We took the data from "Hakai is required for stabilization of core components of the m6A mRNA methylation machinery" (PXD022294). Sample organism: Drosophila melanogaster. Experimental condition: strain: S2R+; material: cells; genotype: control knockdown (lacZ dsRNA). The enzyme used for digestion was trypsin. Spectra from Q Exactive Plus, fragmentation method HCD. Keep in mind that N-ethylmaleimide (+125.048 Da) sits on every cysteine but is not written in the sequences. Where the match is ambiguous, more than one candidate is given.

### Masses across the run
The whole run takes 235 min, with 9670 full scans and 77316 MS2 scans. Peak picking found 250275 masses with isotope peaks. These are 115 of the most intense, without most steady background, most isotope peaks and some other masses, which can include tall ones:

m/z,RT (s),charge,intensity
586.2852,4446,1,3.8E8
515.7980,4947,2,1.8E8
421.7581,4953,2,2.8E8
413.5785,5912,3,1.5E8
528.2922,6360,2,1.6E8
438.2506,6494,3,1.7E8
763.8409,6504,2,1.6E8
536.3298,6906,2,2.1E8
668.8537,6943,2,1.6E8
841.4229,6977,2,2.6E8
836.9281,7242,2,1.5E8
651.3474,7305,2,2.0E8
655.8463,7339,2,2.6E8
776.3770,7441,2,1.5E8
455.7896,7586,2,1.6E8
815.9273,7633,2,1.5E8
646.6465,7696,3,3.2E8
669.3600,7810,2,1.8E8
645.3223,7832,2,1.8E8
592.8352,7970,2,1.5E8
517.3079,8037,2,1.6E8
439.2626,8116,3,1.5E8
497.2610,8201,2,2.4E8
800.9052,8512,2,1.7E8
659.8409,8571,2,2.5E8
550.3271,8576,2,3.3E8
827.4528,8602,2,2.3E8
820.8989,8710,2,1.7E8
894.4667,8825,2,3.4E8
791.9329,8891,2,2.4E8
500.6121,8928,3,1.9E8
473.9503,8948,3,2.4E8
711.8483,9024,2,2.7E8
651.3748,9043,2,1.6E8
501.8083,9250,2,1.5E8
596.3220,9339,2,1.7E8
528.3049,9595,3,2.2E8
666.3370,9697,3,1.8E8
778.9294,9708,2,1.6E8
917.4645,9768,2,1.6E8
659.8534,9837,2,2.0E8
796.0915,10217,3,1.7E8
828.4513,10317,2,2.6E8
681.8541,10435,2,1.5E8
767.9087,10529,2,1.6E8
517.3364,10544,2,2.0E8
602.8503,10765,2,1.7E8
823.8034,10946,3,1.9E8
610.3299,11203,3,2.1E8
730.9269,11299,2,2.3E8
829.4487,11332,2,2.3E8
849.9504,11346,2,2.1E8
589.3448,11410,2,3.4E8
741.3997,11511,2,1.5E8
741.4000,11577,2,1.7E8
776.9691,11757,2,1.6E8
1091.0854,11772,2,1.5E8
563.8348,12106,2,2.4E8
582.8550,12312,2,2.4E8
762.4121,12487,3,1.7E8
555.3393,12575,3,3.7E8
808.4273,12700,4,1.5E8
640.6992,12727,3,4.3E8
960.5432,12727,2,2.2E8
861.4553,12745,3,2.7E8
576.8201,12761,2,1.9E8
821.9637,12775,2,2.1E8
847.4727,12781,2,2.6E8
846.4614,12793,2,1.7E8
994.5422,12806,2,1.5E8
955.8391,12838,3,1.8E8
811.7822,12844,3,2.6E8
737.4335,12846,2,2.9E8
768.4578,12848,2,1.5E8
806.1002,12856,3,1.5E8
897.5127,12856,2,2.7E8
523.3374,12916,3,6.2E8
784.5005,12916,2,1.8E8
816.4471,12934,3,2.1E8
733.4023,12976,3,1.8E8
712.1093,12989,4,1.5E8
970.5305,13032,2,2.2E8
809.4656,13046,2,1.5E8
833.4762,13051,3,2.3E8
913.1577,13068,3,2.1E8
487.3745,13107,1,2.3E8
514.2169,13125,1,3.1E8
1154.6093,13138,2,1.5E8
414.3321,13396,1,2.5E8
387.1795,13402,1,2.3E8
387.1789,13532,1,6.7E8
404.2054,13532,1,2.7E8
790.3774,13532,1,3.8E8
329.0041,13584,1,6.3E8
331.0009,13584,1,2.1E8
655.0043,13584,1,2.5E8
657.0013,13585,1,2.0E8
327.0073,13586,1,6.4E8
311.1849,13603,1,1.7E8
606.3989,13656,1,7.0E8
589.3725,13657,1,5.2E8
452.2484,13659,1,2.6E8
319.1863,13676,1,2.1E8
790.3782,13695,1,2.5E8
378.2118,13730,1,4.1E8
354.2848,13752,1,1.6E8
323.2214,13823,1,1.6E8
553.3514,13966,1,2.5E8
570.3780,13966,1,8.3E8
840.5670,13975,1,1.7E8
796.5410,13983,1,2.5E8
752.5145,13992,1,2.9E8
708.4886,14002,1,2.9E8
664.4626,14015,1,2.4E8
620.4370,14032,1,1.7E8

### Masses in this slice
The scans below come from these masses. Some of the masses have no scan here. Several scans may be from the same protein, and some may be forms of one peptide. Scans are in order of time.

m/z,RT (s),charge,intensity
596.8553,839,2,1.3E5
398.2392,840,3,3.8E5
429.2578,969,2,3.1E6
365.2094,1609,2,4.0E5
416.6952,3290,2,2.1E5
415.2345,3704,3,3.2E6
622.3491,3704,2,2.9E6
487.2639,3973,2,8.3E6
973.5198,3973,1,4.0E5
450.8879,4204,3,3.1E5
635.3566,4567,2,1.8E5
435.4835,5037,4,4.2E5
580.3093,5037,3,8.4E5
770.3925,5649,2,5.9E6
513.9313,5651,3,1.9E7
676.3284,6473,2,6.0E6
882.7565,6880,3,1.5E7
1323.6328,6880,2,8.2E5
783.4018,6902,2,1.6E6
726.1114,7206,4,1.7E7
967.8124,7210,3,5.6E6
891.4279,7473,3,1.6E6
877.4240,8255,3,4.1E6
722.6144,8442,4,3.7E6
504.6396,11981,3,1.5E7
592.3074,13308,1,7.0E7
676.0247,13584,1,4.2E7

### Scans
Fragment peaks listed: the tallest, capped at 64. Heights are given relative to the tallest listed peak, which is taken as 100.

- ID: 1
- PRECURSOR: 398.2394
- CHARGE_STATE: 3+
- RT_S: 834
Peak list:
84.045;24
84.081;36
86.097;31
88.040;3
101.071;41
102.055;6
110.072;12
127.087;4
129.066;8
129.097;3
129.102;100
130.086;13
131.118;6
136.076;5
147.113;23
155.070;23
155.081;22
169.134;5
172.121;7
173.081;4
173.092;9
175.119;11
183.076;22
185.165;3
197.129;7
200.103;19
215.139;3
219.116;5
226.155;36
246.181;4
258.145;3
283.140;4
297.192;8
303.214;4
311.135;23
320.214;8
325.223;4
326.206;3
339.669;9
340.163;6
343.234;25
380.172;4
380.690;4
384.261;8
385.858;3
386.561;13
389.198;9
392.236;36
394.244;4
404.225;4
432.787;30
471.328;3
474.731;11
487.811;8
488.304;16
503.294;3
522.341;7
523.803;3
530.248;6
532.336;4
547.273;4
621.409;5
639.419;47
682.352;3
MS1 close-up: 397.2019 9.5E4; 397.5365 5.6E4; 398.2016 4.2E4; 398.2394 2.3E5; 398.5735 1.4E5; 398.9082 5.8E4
Identified fragments:
ion	m/z
y1 +K	147.113
y2 +V	246.181
y3 +P	343.234
y3++	172.121
y4 +K	471.328
y6 +PA	639.419
y6++	320.214
y7++ +K	384.261
y8++ +P	432.787
y10++ +AQ	532.336
b10++	523.803
y1-H2O	129.102
y1-NH3	130.086
y3-H2O	325.223
y3-NH3	326.206
y9-NH3++	488.304
b2-H2O	183.076
b3-H2O	311.135
a1	102.055
a2	173.092
p-H2O+++	392.236
internal-KPA	297.192
internal-PKPA	394.244
internal-PKPAK	522.341
imm. E-H2O	84.045
imm. K-NH3	84.081
imm. Q	101.071
Proposed peptide: EAQPKPAKPVK
Posterior probability: 0.99
Competing matches: nothing close
Source protein: Bifunctional glutamate/proline--tRNA ligase (GluProRS, P28668)

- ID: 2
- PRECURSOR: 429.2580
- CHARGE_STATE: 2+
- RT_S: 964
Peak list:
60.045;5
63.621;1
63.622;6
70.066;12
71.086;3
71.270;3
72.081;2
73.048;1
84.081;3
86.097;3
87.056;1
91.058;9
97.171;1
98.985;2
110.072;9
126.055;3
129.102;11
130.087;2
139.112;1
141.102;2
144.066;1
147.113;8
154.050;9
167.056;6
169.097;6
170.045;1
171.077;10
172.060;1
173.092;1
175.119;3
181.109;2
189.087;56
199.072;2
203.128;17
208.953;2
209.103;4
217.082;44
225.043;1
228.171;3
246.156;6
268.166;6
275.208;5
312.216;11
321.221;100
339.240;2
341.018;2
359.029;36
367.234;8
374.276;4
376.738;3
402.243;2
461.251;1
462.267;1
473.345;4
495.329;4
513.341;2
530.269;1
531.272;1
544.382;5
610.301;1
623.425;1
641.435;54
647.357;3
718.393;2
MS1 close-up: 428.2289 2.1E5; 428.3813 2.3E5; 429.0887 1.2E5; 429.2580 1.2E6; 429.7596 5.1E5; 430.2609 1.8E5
Identified fragments:
ion	m/z
y1 +K	147.113
y2 +K	275.208
y3 +V	374.276
y4 +V	473.345
y5 +A	544.382
y6 +P	641.435
y6++	321.221
b2 +SE	217.082
y1-H2O	129.102
y1-NH3	130.087
y7-H2O++	376.738
b2-H2O	199.072
a1	60.045
a2	189.087
internal-PA-CO	141.102
internal-PA	169.097
internal-VK	228.171
internal-PAV	268.166
internal-PAVV	367.234
internal-PAVVK	495.329
imm. P	70.066
imm. V	72.081
imm. K-NH3	84.081
Proposed peptide: SEPAVVKK
Posterior probability: 0.99
Competing matches: nothing close
Source protein: Bifunctional glutamate/proline--tRNA ligase (GluProRS, P28668)

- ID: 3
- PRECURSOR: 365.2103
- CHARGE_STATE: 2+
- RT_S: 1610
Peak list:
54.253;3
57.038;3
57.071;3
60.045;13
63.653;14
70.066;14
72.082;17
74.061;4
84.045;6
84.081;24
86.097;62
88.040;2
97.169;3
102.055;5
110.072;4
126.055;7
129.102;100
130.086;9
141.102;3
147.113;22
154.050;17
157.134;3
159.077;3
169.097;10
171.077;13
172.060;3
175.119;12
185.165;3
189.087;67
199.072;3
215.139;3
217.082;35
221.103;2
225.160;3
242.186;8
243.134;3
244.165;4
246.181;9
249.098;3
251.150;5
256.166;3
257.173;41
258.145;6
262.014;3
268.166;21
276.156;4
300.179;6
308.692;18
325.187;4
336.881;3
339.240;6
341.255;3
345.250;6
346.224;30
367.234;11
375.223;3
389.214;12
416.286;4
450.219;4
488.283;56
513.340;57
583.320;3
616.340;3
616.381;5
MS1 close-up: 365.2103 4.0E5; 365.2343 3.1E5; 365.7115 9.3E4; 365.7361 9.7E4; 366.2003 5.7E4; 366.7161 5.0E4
Relative to scan 2, the neutral mass is about 128.10 Da lighter. The peaks in common include that scan's b2 and y1. Moved by the same mass, divided by the ion's charge: that scan's y3 to 246.181 (y2 here), y4 to 345.250 (y3 here), y5 to 416.286 (y4 here), y6 to 513.340 (y5 here), y6++ to 257.173 (y5++ here).
Identified fragments:
ion	m/z
y1 +K	147.113
y2 +V	246.181
y3 +V	345.250
y4 +A	416.286
y5 +P	513.340
y5++	257.173
b2 +SE	217.082
y1-H2O	129.102
y1-NH3	130.086
b2-H2O	199.072
a1	60.045
a2	189.087
internal-PAV	268.166
internal-PAVV	367.234
imm. P	70.066
imm. V	72.082
imm. E-H2O	84.045
imm. K-NH3	84.081
imm. E	102.055
Proposed peptide: SEPAVVK
Posterior probability: 0.98
Competing matches: nothing close
Source protein: Bifunctional glutamate/proline--tRNA ligase (GluProRS, P28668)

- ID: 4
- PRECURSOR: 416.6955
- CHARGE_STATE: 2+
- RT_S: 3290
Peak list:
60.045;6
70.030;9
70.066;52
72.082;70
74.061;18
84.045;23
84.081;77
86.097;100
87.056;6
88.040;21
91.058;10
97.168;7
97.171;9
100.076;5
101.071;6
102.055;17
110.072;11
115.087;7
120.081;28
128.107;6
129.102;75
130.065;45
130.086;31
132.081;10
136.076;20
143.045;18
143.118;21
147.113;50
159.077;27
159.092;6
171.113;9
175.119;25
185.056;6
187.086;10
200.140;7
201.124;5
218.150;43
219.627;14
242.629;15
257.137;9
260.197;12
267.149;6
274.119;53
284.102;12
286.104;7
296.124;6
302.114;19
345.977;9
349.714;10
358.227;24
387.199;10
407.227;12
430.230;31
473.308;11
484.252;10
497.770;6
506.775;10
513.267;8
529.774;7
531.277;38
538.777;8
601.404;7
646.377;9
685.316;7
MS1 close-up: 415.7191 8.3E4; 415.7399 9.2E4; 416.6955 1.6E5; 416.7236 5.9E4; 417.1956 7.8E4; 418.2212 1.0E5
Identified fragments:
ion	m/z
y1 +K	147.113
y2 +A	218.150
y4 +PD	430.230
y5 +T	531.277
b2 +DW	302.114
y1-H2O	129.102
y1-NH3	130.086
y2-H2O	200.140
y2-NH3	201.124
y5-H2O	513.267
y5-H2O++	257.137
b2-H2O	284.102
a1	88.040
a2	274.119
imm. P	70.066
imm. T	74.061
imm. K-NH3	84.081
imm. W	159.092
Proposed peptide: DWTPDAK
Posterior probability: 0.95
Competing matches: nothing close
Source protein: Bifunctional glutamate/proline--tRNA ligase (GluProRS, P28668)

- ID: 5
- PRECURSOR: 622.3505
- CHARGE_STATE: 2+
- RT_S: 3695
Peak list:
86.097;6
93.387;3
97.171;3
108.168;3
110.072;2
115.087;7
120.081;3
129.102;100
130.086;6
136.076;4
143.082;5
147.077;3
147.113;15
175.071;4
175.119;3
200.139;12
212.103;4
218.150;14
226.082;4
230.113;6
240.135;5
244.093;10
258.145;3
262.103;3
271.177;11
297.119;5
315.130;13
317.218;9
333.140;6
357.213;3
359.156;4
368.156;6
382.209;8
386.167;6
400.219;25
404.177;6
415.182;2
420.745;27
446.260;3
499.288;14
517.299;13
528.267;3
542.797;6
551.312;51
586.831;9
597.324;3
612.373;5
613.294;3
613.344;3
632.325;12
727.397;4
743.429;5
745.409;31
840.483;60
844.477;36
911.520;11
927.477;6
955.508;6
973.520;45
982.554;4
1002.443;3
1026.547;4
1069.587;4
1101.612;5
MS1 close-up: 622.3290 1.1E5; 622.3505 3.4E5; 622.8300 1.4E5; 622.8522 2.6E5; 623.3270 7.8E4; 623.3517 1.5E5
Identified fragments:
ion	m/z
y1 +K	147.113
y2 +A	218.150
y3 +V	317.218
y4 +E	446.260
y5 +A	517.299
y6 +D	632.325
y7 +I	745.409
y8 +V	844.477
y9 +E	973.520
y10 +K	1101.612
y10++	551.312
y11++ +A	586.831
b2 +AA	143.082
b3 +K	271.177
b4 +E	400.219
b5 +V	499.288
b6 +I	612.373
b7 +D	727.397
b9 +AE	927.477
b10 +V	1026.547
y1-H2O	129.102
y1-NH3	130.086
y2-H2O	200.139
y9-H2O	955.508
y10-NH3++	542.797
b4-H2O	382.209
a2	115.087
p-H2O++	613.344
internal-KE-H2O	240.135
internal-KE	258.145
internal-KEV	357.213
internal-DAEV	415.182
imm. L/I	86.097
Proposed peptide: AAKEVIDAEVAK
Posterior probability: 0.99
Competing matches: nothing close
Source protein: Bifunctional glutamate/proline--tRNA ligase (GluProRS, P28668)

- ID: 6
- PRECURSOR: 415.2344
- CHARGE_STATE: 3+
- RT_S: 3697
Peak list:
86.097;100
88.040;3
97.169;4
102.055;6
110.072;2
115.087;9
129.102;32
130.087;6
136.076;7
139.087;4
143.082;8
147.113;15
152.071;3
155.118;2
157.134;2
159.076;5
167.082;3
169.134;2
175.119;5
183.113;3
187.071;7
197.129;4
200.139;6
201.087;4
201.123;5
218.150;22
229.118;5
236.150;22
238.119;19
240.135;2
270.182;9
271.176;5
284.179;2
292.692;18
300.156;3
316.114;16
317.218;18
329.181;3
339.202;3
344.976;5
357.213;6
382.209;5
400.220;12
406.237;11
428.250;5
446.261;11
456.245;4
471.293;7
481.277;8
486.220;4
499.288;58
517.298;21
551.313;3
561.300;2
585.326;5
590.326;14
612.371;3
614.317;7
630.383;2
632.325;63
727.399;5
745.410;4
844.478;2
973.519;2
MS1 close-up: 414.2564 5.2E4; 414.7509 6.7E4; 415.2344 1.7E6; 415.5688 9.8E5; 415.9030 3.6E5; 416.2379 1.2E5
Same neutral mass as scan 5, in a different charge state and at about the same time. Recurring here: scan 5's y3, y4, y5, y6, y7, y8, y9 and y10++.
Identified fragments:
ion	m/z
y1 +K	147.113
y2 +A	218.150
y3 +V	317.218
y4 +E	446.261
y5 +A	517.298
y6 +D	632.325
y7 +I	745.410
y8 +V	844.478
y9 +E	973.519
y10++ +K	551.313
b2 +AA	143.082
b3 +K	271.176
b4 +E	400.220
b5 +V	499.288
b6 +I	612.371
b7 +D	727.399
y1-H2O	129.102
y1-NH3	130.087
y2-H2O	200.139
y2-NH3	201.123
y4-H2O	428.250
y6-H2O	614.317
b4-H2O	382.209
b5-H2O	481.277
a2	115.087
a5	471.293
internal-DA-CO	159.076
internal-DA	187.071
internal-AE	201.087
internal-EV	229.118
internal-IDA	300.156
internal-DAE	316.114
internal-AKE	329.181
internal-KEV-H2O	339.202
internal-KEV	357.213
imm. L/I	86.097
imm. D	88.040
imm. E	102.055
Proposed peptide: AAKEVIDAEVAK
Posterior probability: 0.99
Competing matches: nothing close
Source protein: Bifunctional glutamate/proline--tRNA ligase (GluProRS, P28668)

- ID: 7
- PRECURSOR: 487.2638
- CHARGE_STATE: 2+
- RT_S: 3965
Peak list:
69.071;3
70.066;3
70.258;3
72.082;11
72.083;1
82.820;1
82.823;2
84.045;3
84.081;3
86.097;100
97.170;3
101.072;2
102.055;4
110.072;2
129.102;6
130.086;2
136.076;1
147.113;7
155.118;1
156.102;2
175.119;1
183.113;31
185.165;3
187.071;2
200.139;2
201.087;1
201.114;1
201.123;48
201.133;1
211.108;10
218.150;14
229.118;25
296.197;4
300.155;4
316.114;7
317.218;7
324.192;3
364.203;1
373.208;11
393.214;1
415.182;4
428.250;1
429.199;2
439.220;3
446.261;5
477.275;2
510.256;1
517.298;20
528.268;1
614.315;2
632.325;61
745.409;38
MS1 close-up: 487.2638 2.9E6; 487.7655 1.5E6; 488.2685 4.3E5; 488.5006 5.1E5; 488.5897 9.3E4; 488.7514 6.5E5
Against scan 6, the neutral mass is about 270.17 Da lighter. The peaks in common include that scan's y1, y2, y3, y4, y5, y6 and y7. Shifted by that mass: that scan's b5 to 229.118 (b2 here).
Identified fragments:
ion	m/z
y1 +K	147.113
y2 +A	218.150
y3 +V	317.218
y4 +E	446.261
y5 +A	517.298
y6 +D	632.325
y7 +I	745.409
y7++	373.208
b2 +EV	229.118
b5 +IDA	528.268
y1-H2O	129.102
y1-NH3	130.086
y2-H2O	200.139
y4-H2O	428.250
y6-H2O	614.315
y7-H2O++	364.203
b2-H2O	211.108
b3-H2O	324.192
b4-H2O	439.220
b5-H2O	510.256
a1	102.055
a2	201.123
internal-DA	187.071
internal-AE	201.087
internal-IDA	300.155
internal-DAE	316.114
internal-DAEV	415.182
internal-IDAE	429.199
imm. V	72.082
imm. E-H2O	84.045
imm. K-NH3	84.081
imm. L/I	86.097
Proposed peptide: EVIDAEVAK
Posterior probability: 0.99
Competing matches: nothing close
Source protein: Bifunctional glutamate/proline--tRNA ligase (GluProRS, P28668)

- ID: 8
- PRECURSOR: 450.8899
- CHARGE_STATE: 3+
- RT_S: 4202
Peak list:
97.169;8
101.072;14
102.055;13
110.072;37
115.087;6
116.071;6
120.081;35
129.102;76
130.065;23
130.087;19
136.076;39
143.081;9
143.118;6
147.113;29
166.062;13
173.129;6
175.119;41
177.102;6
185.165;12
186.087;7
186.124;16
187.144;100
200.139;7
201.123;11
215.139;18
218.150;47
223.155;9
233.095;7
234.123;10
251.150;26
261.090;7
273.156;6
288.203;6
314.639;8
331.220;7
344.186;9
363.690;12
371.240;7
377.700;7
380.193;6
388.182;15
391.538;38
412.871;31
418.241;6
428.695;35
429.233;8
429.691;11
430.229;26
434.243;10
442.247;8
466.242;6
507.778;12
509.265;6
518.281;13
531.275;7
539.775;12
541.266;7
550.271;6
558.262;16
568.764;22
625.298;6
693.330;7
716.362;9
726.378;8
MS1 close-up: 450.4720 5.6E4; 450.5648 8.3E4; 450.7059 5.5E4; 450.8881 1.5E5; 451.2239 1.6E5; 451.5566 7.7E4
Against scan 4, this peptide measures about 518.27 Da heavier. Shared peaks include scan 4's y1, y2, y4 and y5.
Identified fragments:
ion	m/z
y1 +K	147.113
y2 +A	218.150
y4 +PD	430.229
y5 +T	531.275
y10++	568.764
y11++ +L	625.298
b2 +TL	215.139
y1-H2O	129.102
y1-NH3	130.087
y2-H2O	200.139
y2-NH3	201.123
b10-H2O++	558.262
a2	187.144
internal-SGK	273.156
internal-SGKD	388.182
Proposed peptide: TLSGKDW(+31.99)TPDAK
Posterior probability: 0.85
Competing matches: nothing close
Source protein: Bifunctional glutamate/proline--tRNA ligase (GluProRS, P28668)

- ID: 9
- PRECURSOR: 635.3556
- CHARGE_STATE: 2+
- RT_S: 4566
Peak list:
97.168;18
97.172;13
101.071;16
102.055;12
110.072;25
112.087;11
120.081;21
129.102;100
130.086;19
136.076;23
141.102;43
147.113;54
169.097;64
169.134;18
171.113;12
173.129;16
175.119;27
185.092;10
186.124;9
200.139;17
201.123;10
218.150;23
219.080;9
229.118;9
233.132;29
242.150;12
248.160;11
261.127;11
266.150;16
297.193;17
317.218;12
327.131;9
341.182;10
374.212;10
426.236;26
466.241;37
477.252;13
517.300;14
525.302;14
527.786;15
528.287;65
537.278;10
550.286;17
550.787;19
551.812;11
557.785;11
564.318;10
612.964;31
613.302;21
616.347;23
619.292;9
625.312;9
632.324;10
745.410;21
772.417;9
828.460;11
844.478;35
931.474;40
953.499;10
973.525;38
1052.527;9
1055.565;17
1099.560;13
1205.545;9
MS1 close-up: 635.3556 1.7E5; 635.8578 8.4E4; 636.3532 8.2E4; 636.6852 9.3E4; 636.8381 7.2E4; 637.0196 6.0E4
Compared with scan 5, the neutral mass is about 26.01 Da heavier. Shared peaks include scan 5's y1, y2, y3, y5, y6, y7, y8 and y9. Shifted by that mass: that scan's b2 to 169.097, b3 to 297.193, b4 to 426.236, b5 to 525.302, b9 to 953.499.
Identified fragments:
ion	m/z
y1 +K	147.113
y2 +A	218.150
y3 +V	317.218
y5 +AE	517.300
y6 +D	632.324
y7 +I	745.410
y8 +V	844.478
y9 +E	973.525
b2 +(+26.02)-AA	169.097
b3 +K	297.193
b4 +E	426.236
b5 +V	525.302
b9	953.499
b9++	477.252
y1-H2O	129.102
y1-NH3	130.086
y2-H2O	200.139
y2-NH3	201.123
a2	141.102
imm. E	102.055
Proposed peptide: (+26.02)-AAKEVIDAEVAK
Posterior probability: 0.90
Competing matches: nothing close
Source protein: Bifunctional glutamate/proline--tRNA ligase (GluProRS, P28668)

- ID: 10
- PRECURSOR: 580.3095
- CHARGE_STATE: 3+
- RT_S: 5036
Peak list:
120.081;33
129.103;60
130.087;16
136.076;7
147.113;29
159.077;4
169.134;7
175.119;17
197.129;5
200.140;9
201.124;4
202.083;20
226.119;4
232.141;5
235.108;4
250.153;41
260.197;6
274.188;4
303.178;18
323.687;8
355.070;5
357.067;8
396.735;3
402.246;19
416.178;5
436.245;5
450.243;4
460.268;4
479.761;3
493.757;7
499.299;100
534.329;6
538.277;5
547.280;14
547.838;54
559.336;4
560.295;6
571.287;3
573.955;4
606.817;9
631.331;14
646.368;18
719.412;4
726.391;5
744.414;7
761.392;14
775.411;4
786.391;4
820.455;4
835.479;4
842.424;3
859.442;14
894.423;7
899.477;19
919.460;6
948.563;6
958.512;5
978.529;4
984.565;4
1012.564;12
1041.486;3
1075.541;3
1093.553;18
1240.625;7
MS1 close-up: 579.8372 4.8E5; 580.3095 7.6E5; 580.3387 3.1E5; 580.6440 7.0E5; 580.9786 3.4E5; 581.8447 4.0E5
Identified fragments:
ion	m/z
y1 +R	175.119
y2 +G	232.141
y3 +A	303.178
y4 +V	402.246
y5 +P	499.299
y5++	250.153
y6 +F	646.368
y6++	323.687
y7 +D	761.392
y9 +GT	919.460
y11++ +VT	560.295
b2 +AK	200.140
b6	719.412
b7 +T	820.455
b9 +GT	978.529
b10 +D	1093.553
b10++	547.280
b11 +F	1240.625
b10-H2O	1075.541
b10-H2O++	538.277
internal-TG	159.077
internal-PV-CO	169.134
internal-PV	197.129
internal-VT	201.124
imm. F	120.081
imm. Y	136.076
Proposed peptide: AKYKEVTGTDFPVAGR
Posterior probability: 0.98
Competing matches: nothing close
Source protein: Bifunctional glutamate/proline--tRNA ligase (GluProRS, P28668)

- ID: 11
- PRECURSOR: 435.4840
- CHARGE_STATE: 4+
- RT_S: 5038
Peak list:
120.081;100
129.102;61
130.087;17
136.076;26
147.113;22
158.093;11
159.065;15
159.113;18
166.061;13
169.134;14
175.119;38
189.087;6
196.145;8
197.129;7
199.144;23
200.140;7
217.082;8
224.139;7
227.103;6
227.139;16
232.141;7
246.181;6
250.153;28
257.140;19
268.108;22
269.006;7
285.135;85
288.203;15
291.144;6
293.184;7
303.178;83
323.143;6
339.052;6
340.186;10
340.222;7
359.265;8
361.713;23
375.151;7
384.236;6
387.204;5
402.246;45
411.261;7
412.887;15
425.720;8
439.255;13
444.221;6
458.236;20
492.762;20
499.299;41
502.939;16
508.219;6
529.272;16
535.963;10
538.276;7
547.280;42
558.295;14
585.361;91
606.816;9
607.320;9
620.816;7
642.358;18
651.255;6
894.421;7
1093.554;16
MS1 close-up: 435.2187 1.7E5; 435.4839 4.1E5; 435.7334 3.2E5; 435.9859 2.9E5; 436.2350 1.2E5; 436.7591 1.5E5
Same neutral mass as scan 10, at another charge and at about the same time. Recurring here: that scan's b10, b10++, y1, y2, y3, y4, y5 and y5++.
Identified fragments:
ion	m/z
y1 +R	175.119
y2 +G	232.141
y3 +A	303.178
y4 +V	402.246
y5 +P	499.299
y5++	250.153
b2 +AK	200.140
b10	1093.554
b10++	547.280
b11++ +F	620.816
y1-NH3	158.093
y4-H2O	384.236
b10-H2O++	538.276
internal-TGTD	375.151
imm. F	120.081
imm. Y	136.076
Proposed peptide: AKYKEVTGTDFPVAGR
Posterior probability: 0.90
Competing matches: nothing close
Source protein: Bifunctional glutamate/proline--tRNA ligase (GluProRS, P28668)

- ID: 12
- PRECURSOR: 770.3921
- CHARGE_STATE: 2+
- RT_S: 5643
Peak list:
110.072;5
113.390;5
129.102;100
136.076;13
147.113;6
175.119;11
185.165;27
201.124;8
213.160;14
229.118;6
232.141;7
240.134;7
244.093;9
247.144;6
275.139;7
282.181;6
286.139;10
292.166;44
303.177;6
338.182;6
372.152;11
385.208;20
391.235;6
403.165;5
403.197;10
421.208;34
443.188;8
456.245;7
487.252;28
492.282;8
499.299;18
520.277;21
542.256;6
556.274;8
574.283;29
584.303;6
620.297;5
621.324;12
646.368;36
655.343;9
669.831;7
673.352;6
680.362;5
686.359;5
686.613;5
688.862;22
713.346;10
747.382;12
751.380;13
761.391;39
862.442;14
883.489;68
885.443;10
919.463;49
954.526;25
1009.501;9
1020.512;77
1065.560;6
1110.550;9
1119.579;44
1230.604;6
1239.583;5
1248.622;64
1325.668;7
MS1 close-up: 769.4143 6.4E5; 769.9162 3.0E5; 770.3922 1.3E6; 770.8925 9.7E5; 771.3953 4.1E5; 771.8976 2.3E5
Compared with scan 10, this peptide measures about 199.14 Da lighter. Shared peaks include that scan's y1, y2, y3, y5, y6, y7 and y9. Shifted by that mass: that scan's b6 to 520.277 (b4 here), b7 to 621.324 (b5 here).
Identified fragments:
ion	m/z
y1 +R	175.119
y2 +G	232.141
y3 +A	303.177
y5 +PV	499.299
y6 +F	646.368
y7 +D	761.391
y8 +T	862.442
y9 +G	919.463
y10 +T	1020.512
y11 +V	1119.579
y12 +E	1248.622
y13++ +K	688.862
b2 +YK	292.166
b3 +E	421.208
b4 +V	520.277
b5 +T	621.324
y12-H2O	1230.604
b2-NH3	275.139
b3-H2O	403.197
a4	492.282
internal-VT	201.124
internal-EV	229.118
imm. Y	136.076
Proposed peptide: YKEVTGTDFPVAGR
Posterior probability: 0.99
Competing matches: nothing close
Source protein: Bifunctional glutamate/proline--tRNA ligase (GluProRS, P28668)

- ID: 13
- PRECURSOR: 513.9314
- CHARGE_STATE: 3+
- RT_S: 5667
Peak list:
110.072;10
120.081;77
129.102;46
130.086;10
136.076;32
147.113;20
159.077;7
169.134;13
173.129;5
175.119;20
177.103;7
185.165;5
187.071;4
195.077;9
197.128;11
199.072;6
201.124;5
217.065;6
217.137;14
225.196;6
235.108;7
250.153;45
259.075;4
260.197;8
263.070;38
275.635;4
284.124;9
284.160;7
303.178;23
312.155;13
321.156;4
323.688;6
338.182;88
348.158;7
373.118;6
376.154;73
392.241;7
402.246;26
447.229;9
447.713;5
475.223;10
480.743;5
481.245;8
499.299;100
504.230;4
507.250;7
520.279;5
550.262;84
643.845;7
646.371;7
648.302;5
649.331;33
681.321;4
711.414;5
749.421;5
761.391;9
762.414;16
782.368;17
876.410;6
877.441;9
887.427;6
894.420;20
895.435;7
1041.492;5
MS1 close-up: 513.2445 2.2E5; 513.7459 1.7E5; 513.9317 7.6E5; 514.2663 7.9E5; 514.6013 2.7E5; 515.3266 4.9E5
The same neutral mass as scan 12, at another charge and at about the same time. The peaks in common include that scan's b4, y1, y3, y5, y6 and y7.
Identified fragments:
ion	m/z
y1 +R	175.119
y3 +AG	303.178
y4 +V	402.246
y5 +P	499.299
y5++	250.153
y6 +F	646.371
y6++	323.688
y7 +D	761.391
b4	520.279
b8	894.420
b8++	447.713
b9 +F	1041.492
b8-H2O	876.410
imm. F	120.081
imm. Y	136.076
Proposed peptide: YKEVTGTDFPVAGR
Posterior probability: 0.99
Competing matches: nothing close
Source protein: Bifunctional glutamate/proline--tRNA ligase (GluProRS, P28668)
Probable second peptide in the scan: M(+15.99)DLVPDYR, 2+, precursor 512.74. Ions: b2 263.070, y2 338.182, b3 376.154, b4 475.223, y4 550.262, y5 649.331, y6 762.414, y7 877.441

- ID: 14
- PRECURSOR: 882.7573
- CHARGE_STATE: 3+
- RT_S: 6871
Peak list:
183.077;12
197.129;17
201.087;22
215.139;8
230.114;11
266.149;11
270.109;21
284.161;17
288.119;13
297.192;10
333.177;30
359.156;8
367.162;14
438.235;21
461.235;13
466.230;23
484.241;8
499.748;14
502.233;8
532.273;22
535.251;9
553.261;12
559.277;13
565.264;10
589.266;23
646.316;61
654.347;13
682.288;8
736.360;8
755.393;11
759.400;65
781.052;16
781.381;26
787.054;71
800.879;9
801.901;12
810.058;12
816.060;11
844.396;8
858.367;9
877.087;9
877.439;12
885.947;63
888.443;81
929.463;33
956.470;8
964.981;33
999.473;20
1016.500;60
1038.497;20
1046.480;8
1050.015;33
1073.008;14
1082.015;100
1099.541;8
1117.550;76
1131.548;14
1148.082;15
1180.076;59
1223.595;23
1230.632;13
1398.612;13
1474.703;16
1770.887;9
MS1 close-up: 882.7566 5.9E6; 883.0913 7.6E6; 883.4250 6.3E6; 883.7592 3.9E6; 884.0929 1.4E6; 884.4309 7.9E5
Identified fragments:
ion	m/z
y3 +GEK	333.177
y4 +Q	461.235
y5 +A	532.273
y6 +N	646.316
y7 +I	759.400
y8 +E	888.443
y9 +Q	1016.500
y10 +T	1117.550
y10++	559.277
y11 +L	1230.632
y13 +DE	1474.703
y14++ +K	801.901
y16 +PA	1770.887
y16++	885.947
y17++ +S	929.463
y18++ +A	964.981
y19++ +M(+15.99)	1038.497
y20++ +S	1082.015
y21++ +V	1131.548
y22++ +P	1180.076
y22+++	787.054
y23++ +S	1223.595
y23+++	816.060
b2 +EA	201.087
b3 +S	288.119
b5 +PV	484.241
y9-NH3	999.473
y9-H2O++	499.748
y10-H2O	1099.541
y16-NH3++	877.439
y18-NH3++	956.470
y20-CH4SO++	1050.015
y20-H2O++	1073.008
y22-CH4SO++	1148.082
b2-H2O	183.077
b3-H2O	270.109
b4-H2O	367.162
b5-H2O	466.230
b6-H2O	553.261
b9-H2O	858.367
b14-H2O	1398.612
p-NH3+++	877.087
internal-PV	197.129
internal-LT	215.139
internal-TQ	230.114
internal-SPV-H2O	266.149
internal-SPV	284.161
internal-PAK	297.192
internal-TQE	359.156
internal-PVSM(+15.99)A	502.233
internal-PVSM(+15.99)AS	589.266
internal-PAKDEL	654.347
Proposed peptide: EASPVSM(+15.99)ASPAKDELTQEINAQGEK
Posterior probability: 0.99
Competing matches: nothing close
Source protein: Bifunctional glutamate/proline--tRNA ligase (GluProRS, P28668)

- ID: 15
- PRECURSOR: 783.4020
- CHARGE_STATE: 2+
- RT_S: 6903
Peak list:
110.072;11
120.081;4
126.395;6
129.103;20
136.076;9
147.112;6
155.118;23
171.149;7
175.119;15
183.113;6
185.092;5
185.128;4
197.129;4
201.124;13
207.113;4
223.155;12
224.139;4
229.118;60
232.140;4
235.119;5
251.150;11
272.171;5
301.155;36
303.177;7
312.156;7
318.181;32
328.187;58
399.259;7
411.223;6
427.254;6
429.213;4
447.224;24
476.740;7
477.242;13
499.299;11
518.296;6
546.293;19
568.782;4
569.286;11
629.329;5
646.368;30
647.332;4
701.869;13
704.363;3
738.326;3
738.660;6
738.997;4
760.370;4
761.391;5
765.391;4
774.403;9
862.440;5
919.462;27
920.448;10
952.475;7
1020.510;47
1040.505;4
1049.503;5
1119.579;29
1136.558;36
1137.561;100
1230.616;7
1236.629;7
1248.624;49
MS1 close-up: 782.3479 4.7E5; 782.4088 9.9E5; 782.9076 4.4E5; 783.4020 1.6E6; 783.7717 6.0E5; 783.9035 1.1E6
Compared with scan 13, this peptide measures about 26.02 Da heavier. Recurring here: scan 13's y1, y3, y5, y6 and y7. Moved by the same mass: that scan's b4 to 546.293.
Identified fragments:
ion	m/z
y1 +R	175.119
y2 +G	232.140
y3 +A	303.177
y5 +PV	499.299
y6 +F	646.368
y7 +D	761.391
y8 +T	862.440
y9 +G	919.462
y10 +T	1020.510
y11 +V	1119.579
y12 +E	1248.624
b2 +(+26.02)-YK	318.181
b3 +E	447.224
b4 +V	546.293
b6 +TG	704.363
y12-H2O	1230.616
b2-NH3	301.155
b3-H2O	429.213
b5-H2O	629.329
b9-H2O	1049.503
a4	518.296
p-H2O++	774.403
internal-VT-H2O	183.113
internal-PV	197.129
internal-VT	201.124
internal-EV	229.118
imm. F	120.081
imm. Y	136.076
Proposed peptide: (+26.02)-YKEVTGTDFPVAGR
Posterior probability: 0.80
Competing matches: nothing close
Source protein: Bifunctional glutamate/proline--tRNA ligase (GluProRS, P28668), if the peptide is right

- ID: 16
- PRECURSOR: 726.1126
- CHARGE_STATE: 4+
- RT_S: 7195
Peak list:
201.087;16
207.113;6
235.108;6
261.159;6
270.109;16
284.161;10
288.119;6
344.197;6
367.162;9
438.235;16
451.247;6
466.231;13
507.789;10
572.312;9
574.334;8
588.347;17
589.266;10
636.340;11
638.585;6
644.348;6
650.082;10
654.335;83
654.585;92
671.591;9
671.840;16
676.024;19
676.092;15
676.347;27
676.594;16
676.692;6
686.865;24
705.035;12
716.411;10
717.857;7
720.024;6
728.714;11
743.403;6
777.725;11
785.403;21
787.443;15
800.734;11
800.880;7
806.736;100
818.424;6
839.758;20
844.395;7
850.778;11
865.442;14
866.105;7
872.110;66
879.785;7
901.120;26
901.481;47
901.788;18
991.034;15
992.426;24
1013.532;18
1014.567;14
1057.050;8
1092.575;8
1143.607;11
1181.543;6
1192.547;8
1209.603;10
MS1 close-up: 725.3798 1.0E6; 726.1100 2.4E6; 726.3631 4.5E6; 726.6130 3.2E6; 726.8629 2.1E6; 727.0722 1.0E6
Against scan 14, the neutral mass is about 255.17 Da heavier. Shared peaks include scan 14's b2 and b3. Moved by the same mass: that scan's y3 to 588.347 (y5 here), y4 to 716.411 (y6 here), y5 to 787.443 (y7 here), y6 to 901.481 (y8 here), y7 to 1014.567 (y9 here).
Identified fragments:
ion	m/z
y5	588.347
y6 +Q	716.411
y7 +A	787.443
y8 +N	901.481
y8++	451.247
y9 +I	1014.567
y9++	507.789
y10 +E	1143.607
y10++	572.312
y11++ +Q	636.340
y12++ +T	686.865
y13++ +L	743.403
y15++ +DE	865.442
y18++ +PAK	1013.532
y18+++	676.024
y19++ +S	1057.050
y19+++	705.035
y20++ +A	1092.575
y20+++	728.714
y21+++ +M(+15.99)	777.725
y22++ +S	1209.603
y22+++	806.736
y23+++ +V	839.758
y24+++ +P	872.110
y24++++	654.335
y25+++ +S	901.120
y25++++	676.092
b2 +EA	201.087
b3 +S	288.119
b3-H2O	270.109
b4-H2O	367.162
b5-H2O	466.231
internal-SPV	284.161
internal-PVSM(+15.99)AS	589.266
y24++++ iso1	654.585
y25++++ iso1	676.347
y25++++ iso2	676.594
Proposed peptide: EASPVSM(+15.99)ASPAKDELTQEINAQGEKVR
Posterior probability: 0.99
Competing matches: nothing close
Source protein: Bifunctional glutamate/proline--tRNA ligase (GluProRS, P28668)

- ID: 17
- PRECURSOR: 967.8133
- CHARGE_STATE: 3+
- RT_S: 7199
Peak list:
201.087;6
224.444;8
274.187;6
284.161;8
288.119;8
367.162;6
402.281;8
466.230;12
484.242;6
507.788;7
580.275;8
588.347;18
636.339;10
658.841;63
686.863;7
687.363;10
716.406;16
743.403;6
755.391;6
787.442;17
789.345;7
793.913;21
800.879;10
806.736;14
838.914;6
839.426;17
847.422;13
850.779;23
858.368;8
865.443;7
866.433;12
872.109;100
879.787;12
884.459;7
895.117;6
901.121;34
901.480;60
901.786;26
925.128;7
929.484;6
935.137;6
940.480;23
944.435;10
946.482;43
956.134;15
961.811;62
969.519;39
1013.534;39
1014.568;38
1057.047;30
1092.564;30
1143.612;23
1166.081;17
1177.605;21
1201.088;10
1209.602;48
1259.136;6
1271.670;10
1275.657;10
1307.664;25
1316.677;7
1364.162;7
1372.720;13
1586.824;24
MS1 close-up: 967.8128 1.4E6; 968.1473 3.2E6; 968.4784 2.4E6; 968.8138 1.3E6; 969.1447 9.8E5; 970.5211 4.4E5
The same neutral mass as scan 16, in a different charge state and at about the same time. Recurring here: scan 16's y13++, y15++, y18++, y19++, y20++, y22++, y24+++ and y25+++.
Identified fragments:
ion	m/z
y2 +VR	274.187
y3 +K	402.281
y5 +GE	588.347
y6 +Q	716.406
y7 +A	787.442
y8 +N	901.480
y9 +I	1014.568
y9++	507.788
y10 +E	1143.612
y11 +Q	1271.670
y11++	636.339
y12 +T	1372.720
y12++	686.863
y13++ +L	743.403
y15++ +DE	865.443
y16++ +K	929.484
y18++ +PA	1013.534
y19++ +S	1057.047
y20++ +A	1092.564
y21++ +M(+15.99)	1166.081
y22++ +S	1209.602
y23++ +V	1259.136
y24++ +P	1307.664
y24+++	872.109
y25+++ +S	901.121
b2 +EA	201.087
b3 +S	288.119
b5 +PV	484.242
b8 +SM(+15.99)A	789.345
b18++	944.435
b26++	1364.162
y8-NH3	884.459
y22-CH4SO++	1177.605
y22-NH3++	1201.088
y24-CH4SO++	1275.657
b4-H2O	367.162
b5-H2O	466.230
b9-H2O	858.368
p-CH4SO+++	946.482
p-H2O+++	961.811
internal-SPV	284.161
y12++ iso1	687.363
Proposed peptide: EASPVSM(+15.99)ASPAKDELTQEINAQGEKVR
Posterior probability: 0.99
Competing matches: nothing close
Source protein: Bifunctional glutamate/proline--tRNA ligase (GluProRS, P28668)

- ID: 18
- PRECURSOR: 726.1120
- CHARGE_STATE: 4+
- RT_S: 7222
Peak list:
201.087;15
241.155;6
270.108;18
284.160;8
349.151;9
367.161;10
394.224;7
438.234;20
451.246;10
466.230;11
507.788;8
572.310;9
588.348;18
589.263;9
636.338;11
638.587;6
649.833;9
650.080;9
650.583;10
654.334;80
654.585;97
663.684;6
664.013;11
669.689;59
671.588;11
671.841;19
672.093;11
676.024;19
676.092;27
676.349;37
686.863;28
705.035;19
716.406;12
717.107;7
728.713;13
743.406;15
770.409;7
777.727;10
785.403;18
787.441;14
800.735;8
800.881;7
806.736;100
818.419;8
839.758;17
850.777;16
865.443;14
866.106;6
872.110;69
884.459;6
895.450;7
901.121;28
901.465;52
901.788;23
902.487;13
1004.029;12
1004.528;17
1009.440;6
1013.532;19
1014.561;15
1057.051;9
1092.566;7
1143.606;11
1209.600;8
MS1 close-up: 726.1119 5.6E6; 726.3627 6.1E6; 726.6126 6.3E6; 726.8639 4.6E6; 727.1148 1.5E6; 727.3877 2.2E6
The same neutral mass as scan 17, in a different charge state and at about the same time. Shared peaks include scan 17's y13++, y15++, y18++, y19++, y20++, y22++, y24+++ and y25+++.
Identified fragments:
ion	m/z
y5	588.348
y6 +Q	716.406
y7 +A	787.441
y7++	394.224
y8++ +N	451.246
y9 +I	1014.561
y9++	507.788
y10 +E	1143.606
y10++	572.310
y11++ +Q	636.338
y12++ +T	686.863
y13++ +L	743.406
y15++ +DE	865.443
y18++ +PAK	1013.532
y18+++	676.024
y19++ +S	1057.051
y19+++	705.035
y20++ +A	1092.566
y20+++	728.713
y21+++ +M(+15.99)	777.727
y22++ +S	1209.600
y22+++	806.736
y23+++ +V	839.758
y24+++ +P	872.110
y24++++	654.334
y25+++ +S	901.121
y25++++	676.092
b2 +EA	201.087
y7-NH3	770.409
y8-NH3	884.459
y18-H2O++	1004.528
b3-H2O	270.108
b4-H2O	367.161
b5-H2O	466.230
internal-SPV	284.160
internal-PVSM(+15.99)AS	589.263
y24++++ iso1	654.585
y25++++ iso1	676.349
Proposed peptide: EASPVSM(+15.99)ASPAKDELTQEINAQGEKVR
Posterior probability: 0.99
Competing matches: nothing close
Source protein: Bifunctional glutamate/proline--tRNA ligase (GluProRS, P28668)

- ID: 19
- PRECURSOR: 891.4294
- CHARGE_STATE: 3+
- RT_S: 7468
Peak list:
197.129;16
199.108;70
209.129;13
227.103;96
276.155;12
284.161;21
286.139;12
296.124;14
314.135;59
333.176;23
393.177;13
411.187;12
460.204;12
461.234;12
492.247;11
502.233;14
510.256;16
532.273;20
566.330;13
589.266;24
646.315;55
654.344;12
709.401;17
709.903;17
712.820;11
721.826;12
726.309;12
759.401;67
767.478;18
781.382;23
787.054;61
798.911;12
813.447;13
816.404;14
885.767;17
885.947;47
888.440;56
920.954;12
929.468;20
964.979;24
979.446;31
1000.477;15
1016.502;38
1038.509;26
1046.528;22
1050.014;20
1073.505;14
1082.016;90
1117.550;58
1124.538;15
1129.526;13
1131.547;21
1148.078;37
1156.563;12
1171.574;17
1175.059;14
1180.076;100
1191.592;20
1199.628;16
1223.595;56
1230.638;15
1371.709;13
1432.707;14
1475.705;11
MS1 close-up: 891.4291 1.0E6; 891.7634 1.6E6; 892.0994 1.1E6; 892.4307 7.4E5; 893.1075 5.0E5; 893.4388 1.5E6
Relative to scan 14, this peptide measures about 26.02 Da heavier. Shared peaks include scan 14's y17++, y18++, y19++, y20++, y21++, y22++, y22+++ and y23++. Moved by the same mass: scan 14's b2 to 227.103, b3 to 314.135, b5 to 510.256.
Identified fragments:
ion	m/z
y2 +EK	276.155
y3 +G	333.176
y4 +Q	461.234
y5 +A	532.273
y6 +N	646.315
y7 +I	759.401
y8 +E	888.440
y9 +Q	1016.502
y10 +T	1117.550
y11 +L	1230.638
y16++	885.947
y17++ +S	929.468
y18++ +A	964.979
y19++ +M(+15.99)	1038.509
y20++ +S	1082.016
y21++ +V	1131.547
y22++ +P	1180.076
y22+++	787.054
y23++ +S	1223.595
b2 +(+26.02)-EA	227.103
b3 +S	314.135
b4 +P	411.187
b5 +V	510.256
b14++	721.826
y17-NH3++	920.954
y20-CH4SO++	1050.014
y20-NH3++	1073.505
y22-CH4SO++	1148.078
y23-CH4SO++	1191.592
b3-H2O	296.124
b4-H2O	393.177
b5-H2O	492.247
b7-H2O	726.309
b14-H2O++	712.820
a2	199.108
a3	286.139
internal-PV	197.129
internal-SPV	284.161
internal-PVSM(+15.99)A	502.233
internal-PVSM(+15.99)AS	589.266
internal-PAKDEL	654.344
Proposed peptide: (+26.02)-EASPVSM(+15.99)ASPAKDELTQEINAQGEK
Posterior probability: 0.85
Competing matches: nothing close
Source protein: Bifunctional glutamate/proline--tRNA ligase (GluProRS, P28668)

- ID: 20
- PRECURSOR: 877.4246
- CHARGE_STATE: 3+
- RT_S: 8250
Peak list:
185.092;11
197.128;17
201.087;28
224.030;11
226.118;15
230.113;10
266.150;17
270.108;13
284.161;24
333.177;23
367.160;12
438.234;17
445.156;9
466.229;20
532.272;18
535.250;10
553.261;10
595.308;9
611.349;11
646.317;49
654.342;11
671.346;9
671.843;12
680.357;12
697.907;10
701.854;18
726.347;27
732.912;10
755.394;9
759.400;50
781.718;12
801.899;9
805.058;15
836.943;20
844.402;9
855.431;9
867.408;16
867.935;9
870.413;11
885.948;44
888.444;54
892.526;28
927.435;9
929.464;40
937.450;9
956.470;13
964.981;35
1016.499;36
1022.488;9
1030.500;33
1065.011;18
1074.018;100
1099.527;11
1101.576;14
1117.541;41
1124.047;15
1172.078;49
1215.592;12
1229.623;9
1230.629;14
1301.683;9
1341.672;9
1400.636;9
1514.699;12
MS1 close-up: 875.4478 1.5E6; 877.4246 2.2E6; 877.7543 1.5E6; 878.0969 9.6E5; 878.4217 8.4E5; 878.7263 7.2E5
Relative to scan 14, the neutral mass is about 16.00 Da lighter. Recurring here: scan 14's y8, y9, y10, y11, y14++, y16++, y17++ and y18++. Moved by the same mass, divided by the ion's charge: that scan's y19++ to 1030.500, y20++ to 1074.018, y22++ to 1172.078, y22+++ to 781.718, y23++ to 1215.592.
Identified fragments:
ion	m/z
y3 +GEK	333.177
y5 +AQ	532.272
y6 +N	646.317
y7 +I	759.400
y8 +E	888.444
y9 +Q	1016.499
y10 +T	1117.541
y11 +L	1230.629
y14++ +KDE	801.899
y16++ +PA	885.948
y17++ +S	929.464
y18++ +A	964.981
y19++ +M	1030.500
y20++ +S	1074.018
y22++ +PV	1172.078
y22+++	781.718
y23++ +S	1215.592
b2 +EA	201.087
b14	1400.636
y10-H2O	1099.527
y12-H2O	1341.672
y18-NH3++	956.470
y20-H2O++	1065.011
b3-H2O	270.108
b4-H2O	367.160
b5-H2O	466.229
b6-H2O	553.261
b18-H2O++	927.435
internal-SP	185.092
internal-PV	197.128
internal-TQ	230.113
internal-SPV-H2O	266.150
internal-SPV	284.161
internal-PAKDEL	654.342
Proposed peptide: EASPVSMASPAKDELTQEINAQGEK
Posterior probability: 0.99
Competing matches: nothing close
Source protein: Bifunctional glutamate/proline--tRNA ligase (GluProRS, P28668)

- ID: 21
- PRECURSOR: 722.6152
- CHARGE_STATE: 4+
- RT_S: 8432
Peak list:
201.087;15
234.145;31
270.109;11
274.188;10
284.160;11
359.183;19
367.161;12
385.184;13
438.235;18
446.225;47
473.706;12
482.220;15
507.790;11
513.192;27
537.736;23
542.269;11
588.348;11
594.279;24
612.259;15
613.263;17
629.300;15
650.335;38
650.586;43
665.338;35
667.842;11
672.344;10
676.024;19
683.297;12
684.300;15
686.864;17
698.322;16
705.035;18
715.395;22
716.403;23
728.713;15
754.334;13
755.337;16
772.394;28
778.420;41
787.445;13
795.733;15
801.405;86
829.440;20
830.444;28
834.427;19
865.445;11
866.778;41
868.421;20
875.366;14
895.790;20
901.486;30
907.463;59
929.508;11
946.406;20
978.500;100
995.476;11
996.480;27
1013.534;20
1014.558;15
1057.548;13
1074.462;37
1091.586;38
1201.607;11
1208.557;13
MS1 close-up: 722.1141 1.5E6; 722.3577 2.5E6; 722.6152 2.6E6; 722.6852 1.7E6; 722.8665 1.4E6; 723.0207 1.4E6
Identified fragments:
ion	m/z
y2 +VR	274.188
y5 +GEK	588.348
y6 +Q	716.403
y7 +A	787.445
y8 +N	901.486
y9++ +I	507.790
y12++ +TQE	686.864
y15++ +DEL	865.445
y18++ +PAK	1013.534
y18+++	676.024
y19+++ +S	705.035
y20+++ +A	728.713
y21+++ +M	772.394
y22++ +S	1201.607
y22+++	801.405
y23+++ +V	834.427
y24+++ +P	866.778
y24++++	650.335
y25+++ +S	895.790
b2 +EA	201.087
b3-H2O	270.109
b4-H2O	367.161
b7-H2O	684.300
b8-H2O	755.337
internal-SPV	284.160
y24++++ iso1	650.586
Proposed peptide: EASPVSMASPAKDELTQEINAQGEKVR via the M+2 peak
Posterior probability: 0.99
Competing matches: nothing close
Source protein: Bifunctional glutamate/proline--tRNA ligase (GluProRS, P28668)

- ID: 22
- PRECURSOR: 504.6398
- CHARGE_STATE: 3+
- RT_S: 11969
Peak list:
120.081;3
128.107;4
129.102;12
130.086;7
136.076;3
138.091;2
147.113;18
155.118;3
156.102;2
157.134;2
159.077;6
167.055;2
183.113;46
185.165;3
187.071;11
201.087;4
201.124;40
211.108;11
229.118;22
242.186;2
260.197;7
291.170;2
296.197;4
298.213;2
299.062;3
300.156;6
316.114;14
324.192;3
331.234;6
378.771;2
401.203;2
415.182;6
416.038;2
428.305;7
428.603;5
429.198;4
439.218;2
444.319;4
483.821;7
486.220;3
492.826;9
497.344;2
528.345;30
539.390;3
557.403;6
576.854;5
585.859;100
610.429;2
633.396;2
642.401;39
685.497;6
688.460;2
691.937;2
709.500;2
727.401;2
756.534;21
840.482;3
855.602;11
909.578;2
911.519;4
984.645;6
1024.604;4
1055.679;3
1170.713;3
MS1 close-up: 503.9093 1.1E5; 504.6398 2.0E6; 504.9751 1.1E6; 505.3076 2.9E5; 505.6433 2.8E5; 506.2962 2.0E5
Against scan 7, the neutral mass is about 538.38 Da heavier. Shared peaks include that scan's b2 and y1. Moved by the same mass: that scan's y2 to 756.534 (y7 here), y3 to 855.602 (y8 here), y4 to 984.645 (y9 here), y5 to 1055.679 (y10 here), y6 to 1170.713 (y11 here).
Identified fragments:
ion	m/z
y1 +K	147.113
y2 +L	260.197
y3 +A	331.234
y4 +L	444.319
y5 +L	557.403
y6 +K	685.497
y7 +A	756.534
y7++	378.771
y8 +V	855.602
y8++	428.305
y9 +E	984.645
y9++	492.826
y10 +A	1055.679
y10++	528.345
y11 +D	1170.713
y11++	585.859
y12++ +I	642.401
y12+++	428.603
y13++ +V	691.937
b2 +EV	229.118
y1-H2O	129.102
y1-NH3	130.086
y2-H2O	242.186
y9-H2O++	483.821
y11-H2O++	576.854
y12-H2O++	633.396
b2-H2O	211.108
b3-H2O	324.192
b4-H2O	439.218
a2	201.124
internal-DA-CO	159.077
internal-DA	187.071
internal-AE	201.087
internal-LLA	298.213
internal-IDA	300.156
internal-DAE	316.114
internal-DAEV	415.182
internal-IDAE	429.198
Proposed peptide: EVIDAEVAKLLALK
Posterior probability: 0.99
Competing matches: nothing close
Source protein: Bifunctional glutamate/proline--tRNA ligase (GluProRS, P28668)

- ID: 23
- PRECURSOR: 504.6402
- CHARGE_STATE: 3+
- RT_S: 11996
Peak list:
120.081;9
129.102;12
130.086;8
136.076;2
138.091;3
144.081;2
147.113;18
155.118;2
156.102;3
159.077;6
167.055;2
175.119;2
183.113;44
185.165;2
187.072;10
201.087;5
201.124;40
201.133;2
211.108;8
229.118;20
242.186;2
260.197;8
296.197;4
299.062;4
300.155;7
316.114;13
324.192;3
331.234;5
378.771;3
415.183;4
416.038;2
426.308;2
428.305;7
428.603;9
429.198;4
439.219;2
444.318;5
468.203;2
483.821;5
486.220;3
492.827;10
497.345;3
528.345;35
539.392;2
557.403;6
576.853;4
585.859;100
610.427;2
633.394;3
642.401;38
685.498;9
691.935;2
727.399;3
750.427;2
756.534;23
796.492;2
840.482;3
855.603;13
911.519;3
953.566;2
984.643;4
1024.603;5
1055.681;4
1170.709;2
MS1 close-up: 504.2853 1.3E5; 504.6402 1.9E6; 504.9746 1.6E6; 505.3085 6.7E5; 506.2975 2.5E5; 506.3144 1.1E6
The same precursor as scan 22 and at about the same time. Recurring here: scan 22's y9++, y10, y10++, y11, y11++, y12++, y12+++ and y13++.
Identified fragments:
ion	m/z
y1 +K	147.113
y2 +L	260.197
y3 +A	331.234
y4 +L	444.318
y5 +L	557.403
y6 +K	685.498
y7 +A	756.534
y7++	378.771
y8 +V	855.603
y8++	428.305
y9 +E	984.643
y9++	492.827
y10 +A	1055.681
y10++	528.345
y11 +D	1170.709
y11++	585.859
y12++ +I	642.401
y12+++	428.603
y13++ +V	691.935
b2 +EV	229.118
y1-H2O	129.102
y1-NH3	130.086
y2-H2O	242.186
y4-H2O	426.308
y9-H2O++	483.821
y11-H2O++	576.853
y12-H2O++	633.394
b2-H2O	211.108
b3-H2O	324.192
b4-H2O	439.219
a2	201.124
internal-DA-CO	159.077
internal-DA	187.072
internal-AE	201.087
internal-IDA	300.155
internal-DAE	316.114
internal-DAEV	415.183
internal-IDAE	429.198
Proposed peptide: EVIDAEVAKLLALK
Posterior probability: 0.99
Competing matches: nothing close
Source protein: Bifunctional glutamate/proline--tRNA ligase (GluProRS, P28668)

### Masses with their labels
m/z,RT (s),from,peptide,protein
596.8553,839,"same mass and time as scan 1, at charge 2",EAQPKPAKPVK,GluProRS
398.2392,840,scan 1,EAQPKPAKPVK,GluProRS
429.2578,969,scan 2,SEPAVVKK,GluProRS
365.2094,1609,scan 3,SEPAVVK,GluProRS
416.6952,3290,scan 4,DWTPDAK,GluProRS
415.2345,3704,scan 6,AAKEVIDAEVAK,GluProRS
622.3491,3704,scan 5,AAKEVIDAEVAK,GluProRS
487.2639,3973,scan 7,EVIDAEVAK,GluProRS
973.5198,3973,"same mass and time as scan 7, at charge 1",EVIDAEVAK,GluProRS
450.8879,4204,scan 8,TLSGKDW(+31.99)TPDAK,GluProRS
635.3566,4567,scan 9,(+26.02)-AAKEVIDAEVAK,GluProRS
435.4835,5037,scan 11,AKYKEVTGTDFPVAGR,GluProRS
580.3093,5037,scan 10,AKYKEVTGTDFPVAGR,GluProRS
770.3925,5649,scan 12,YKEVTGTDFPVAGR,GluProRS
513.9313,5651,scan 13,YKEVTGTDFPVAGR,GluProRS
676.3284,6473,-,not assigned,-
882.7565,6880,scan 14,EASPVSM(+15.99)ASPAKDELTQEINAQGEK,GluProRS
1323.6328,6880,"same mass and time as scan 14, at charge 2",EASPVSM(+15.99)ASPAKDELTQEINAQGEK,GluProRS
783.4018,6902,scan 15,(+26.02)-YKEVTGTDFPVAGR (uncertain),"GluProRS, if the peptide is right"
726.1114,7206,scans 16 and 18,EASPVSM(+15.99)ASPAKDELTQEINAQGEKVR,GluProRS
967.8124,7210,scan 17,EASPVSM(+15.99)ASPAKDELTQEINAQGEKVR,GluProRS
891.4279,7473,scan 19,(+26.02)-EASPVSM(+15.99)ASPAKDELTQEINAQGEK,GluProRS
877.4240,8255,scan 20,EASPVSMASPAKDELTQEINAQGEK,GluProRS
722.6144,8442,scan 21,EASPVSMASPAKDELTQEINAQGEKVR via the M+2 peak,GluProRS
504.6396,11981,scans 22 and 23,EVIDAEVAKLLALK,GluProRS
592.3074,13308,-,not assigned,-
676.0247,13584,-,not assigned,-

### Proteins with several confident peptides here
- Scans 1, 2, 3, 4, 5, 6, 7, 8, 9, 10, 11, 12, 13, 14, 16, 17, 18, 19, 20, 21, 22 and 23: 12 peptides of Bifunctional glutamate/proline--tRNA ligase (GluProRS, P28668). These scans cover residues 1088-1134, 1141-1173 and 1188-1198 of its 1714 residues. Scan 15 may belong here too.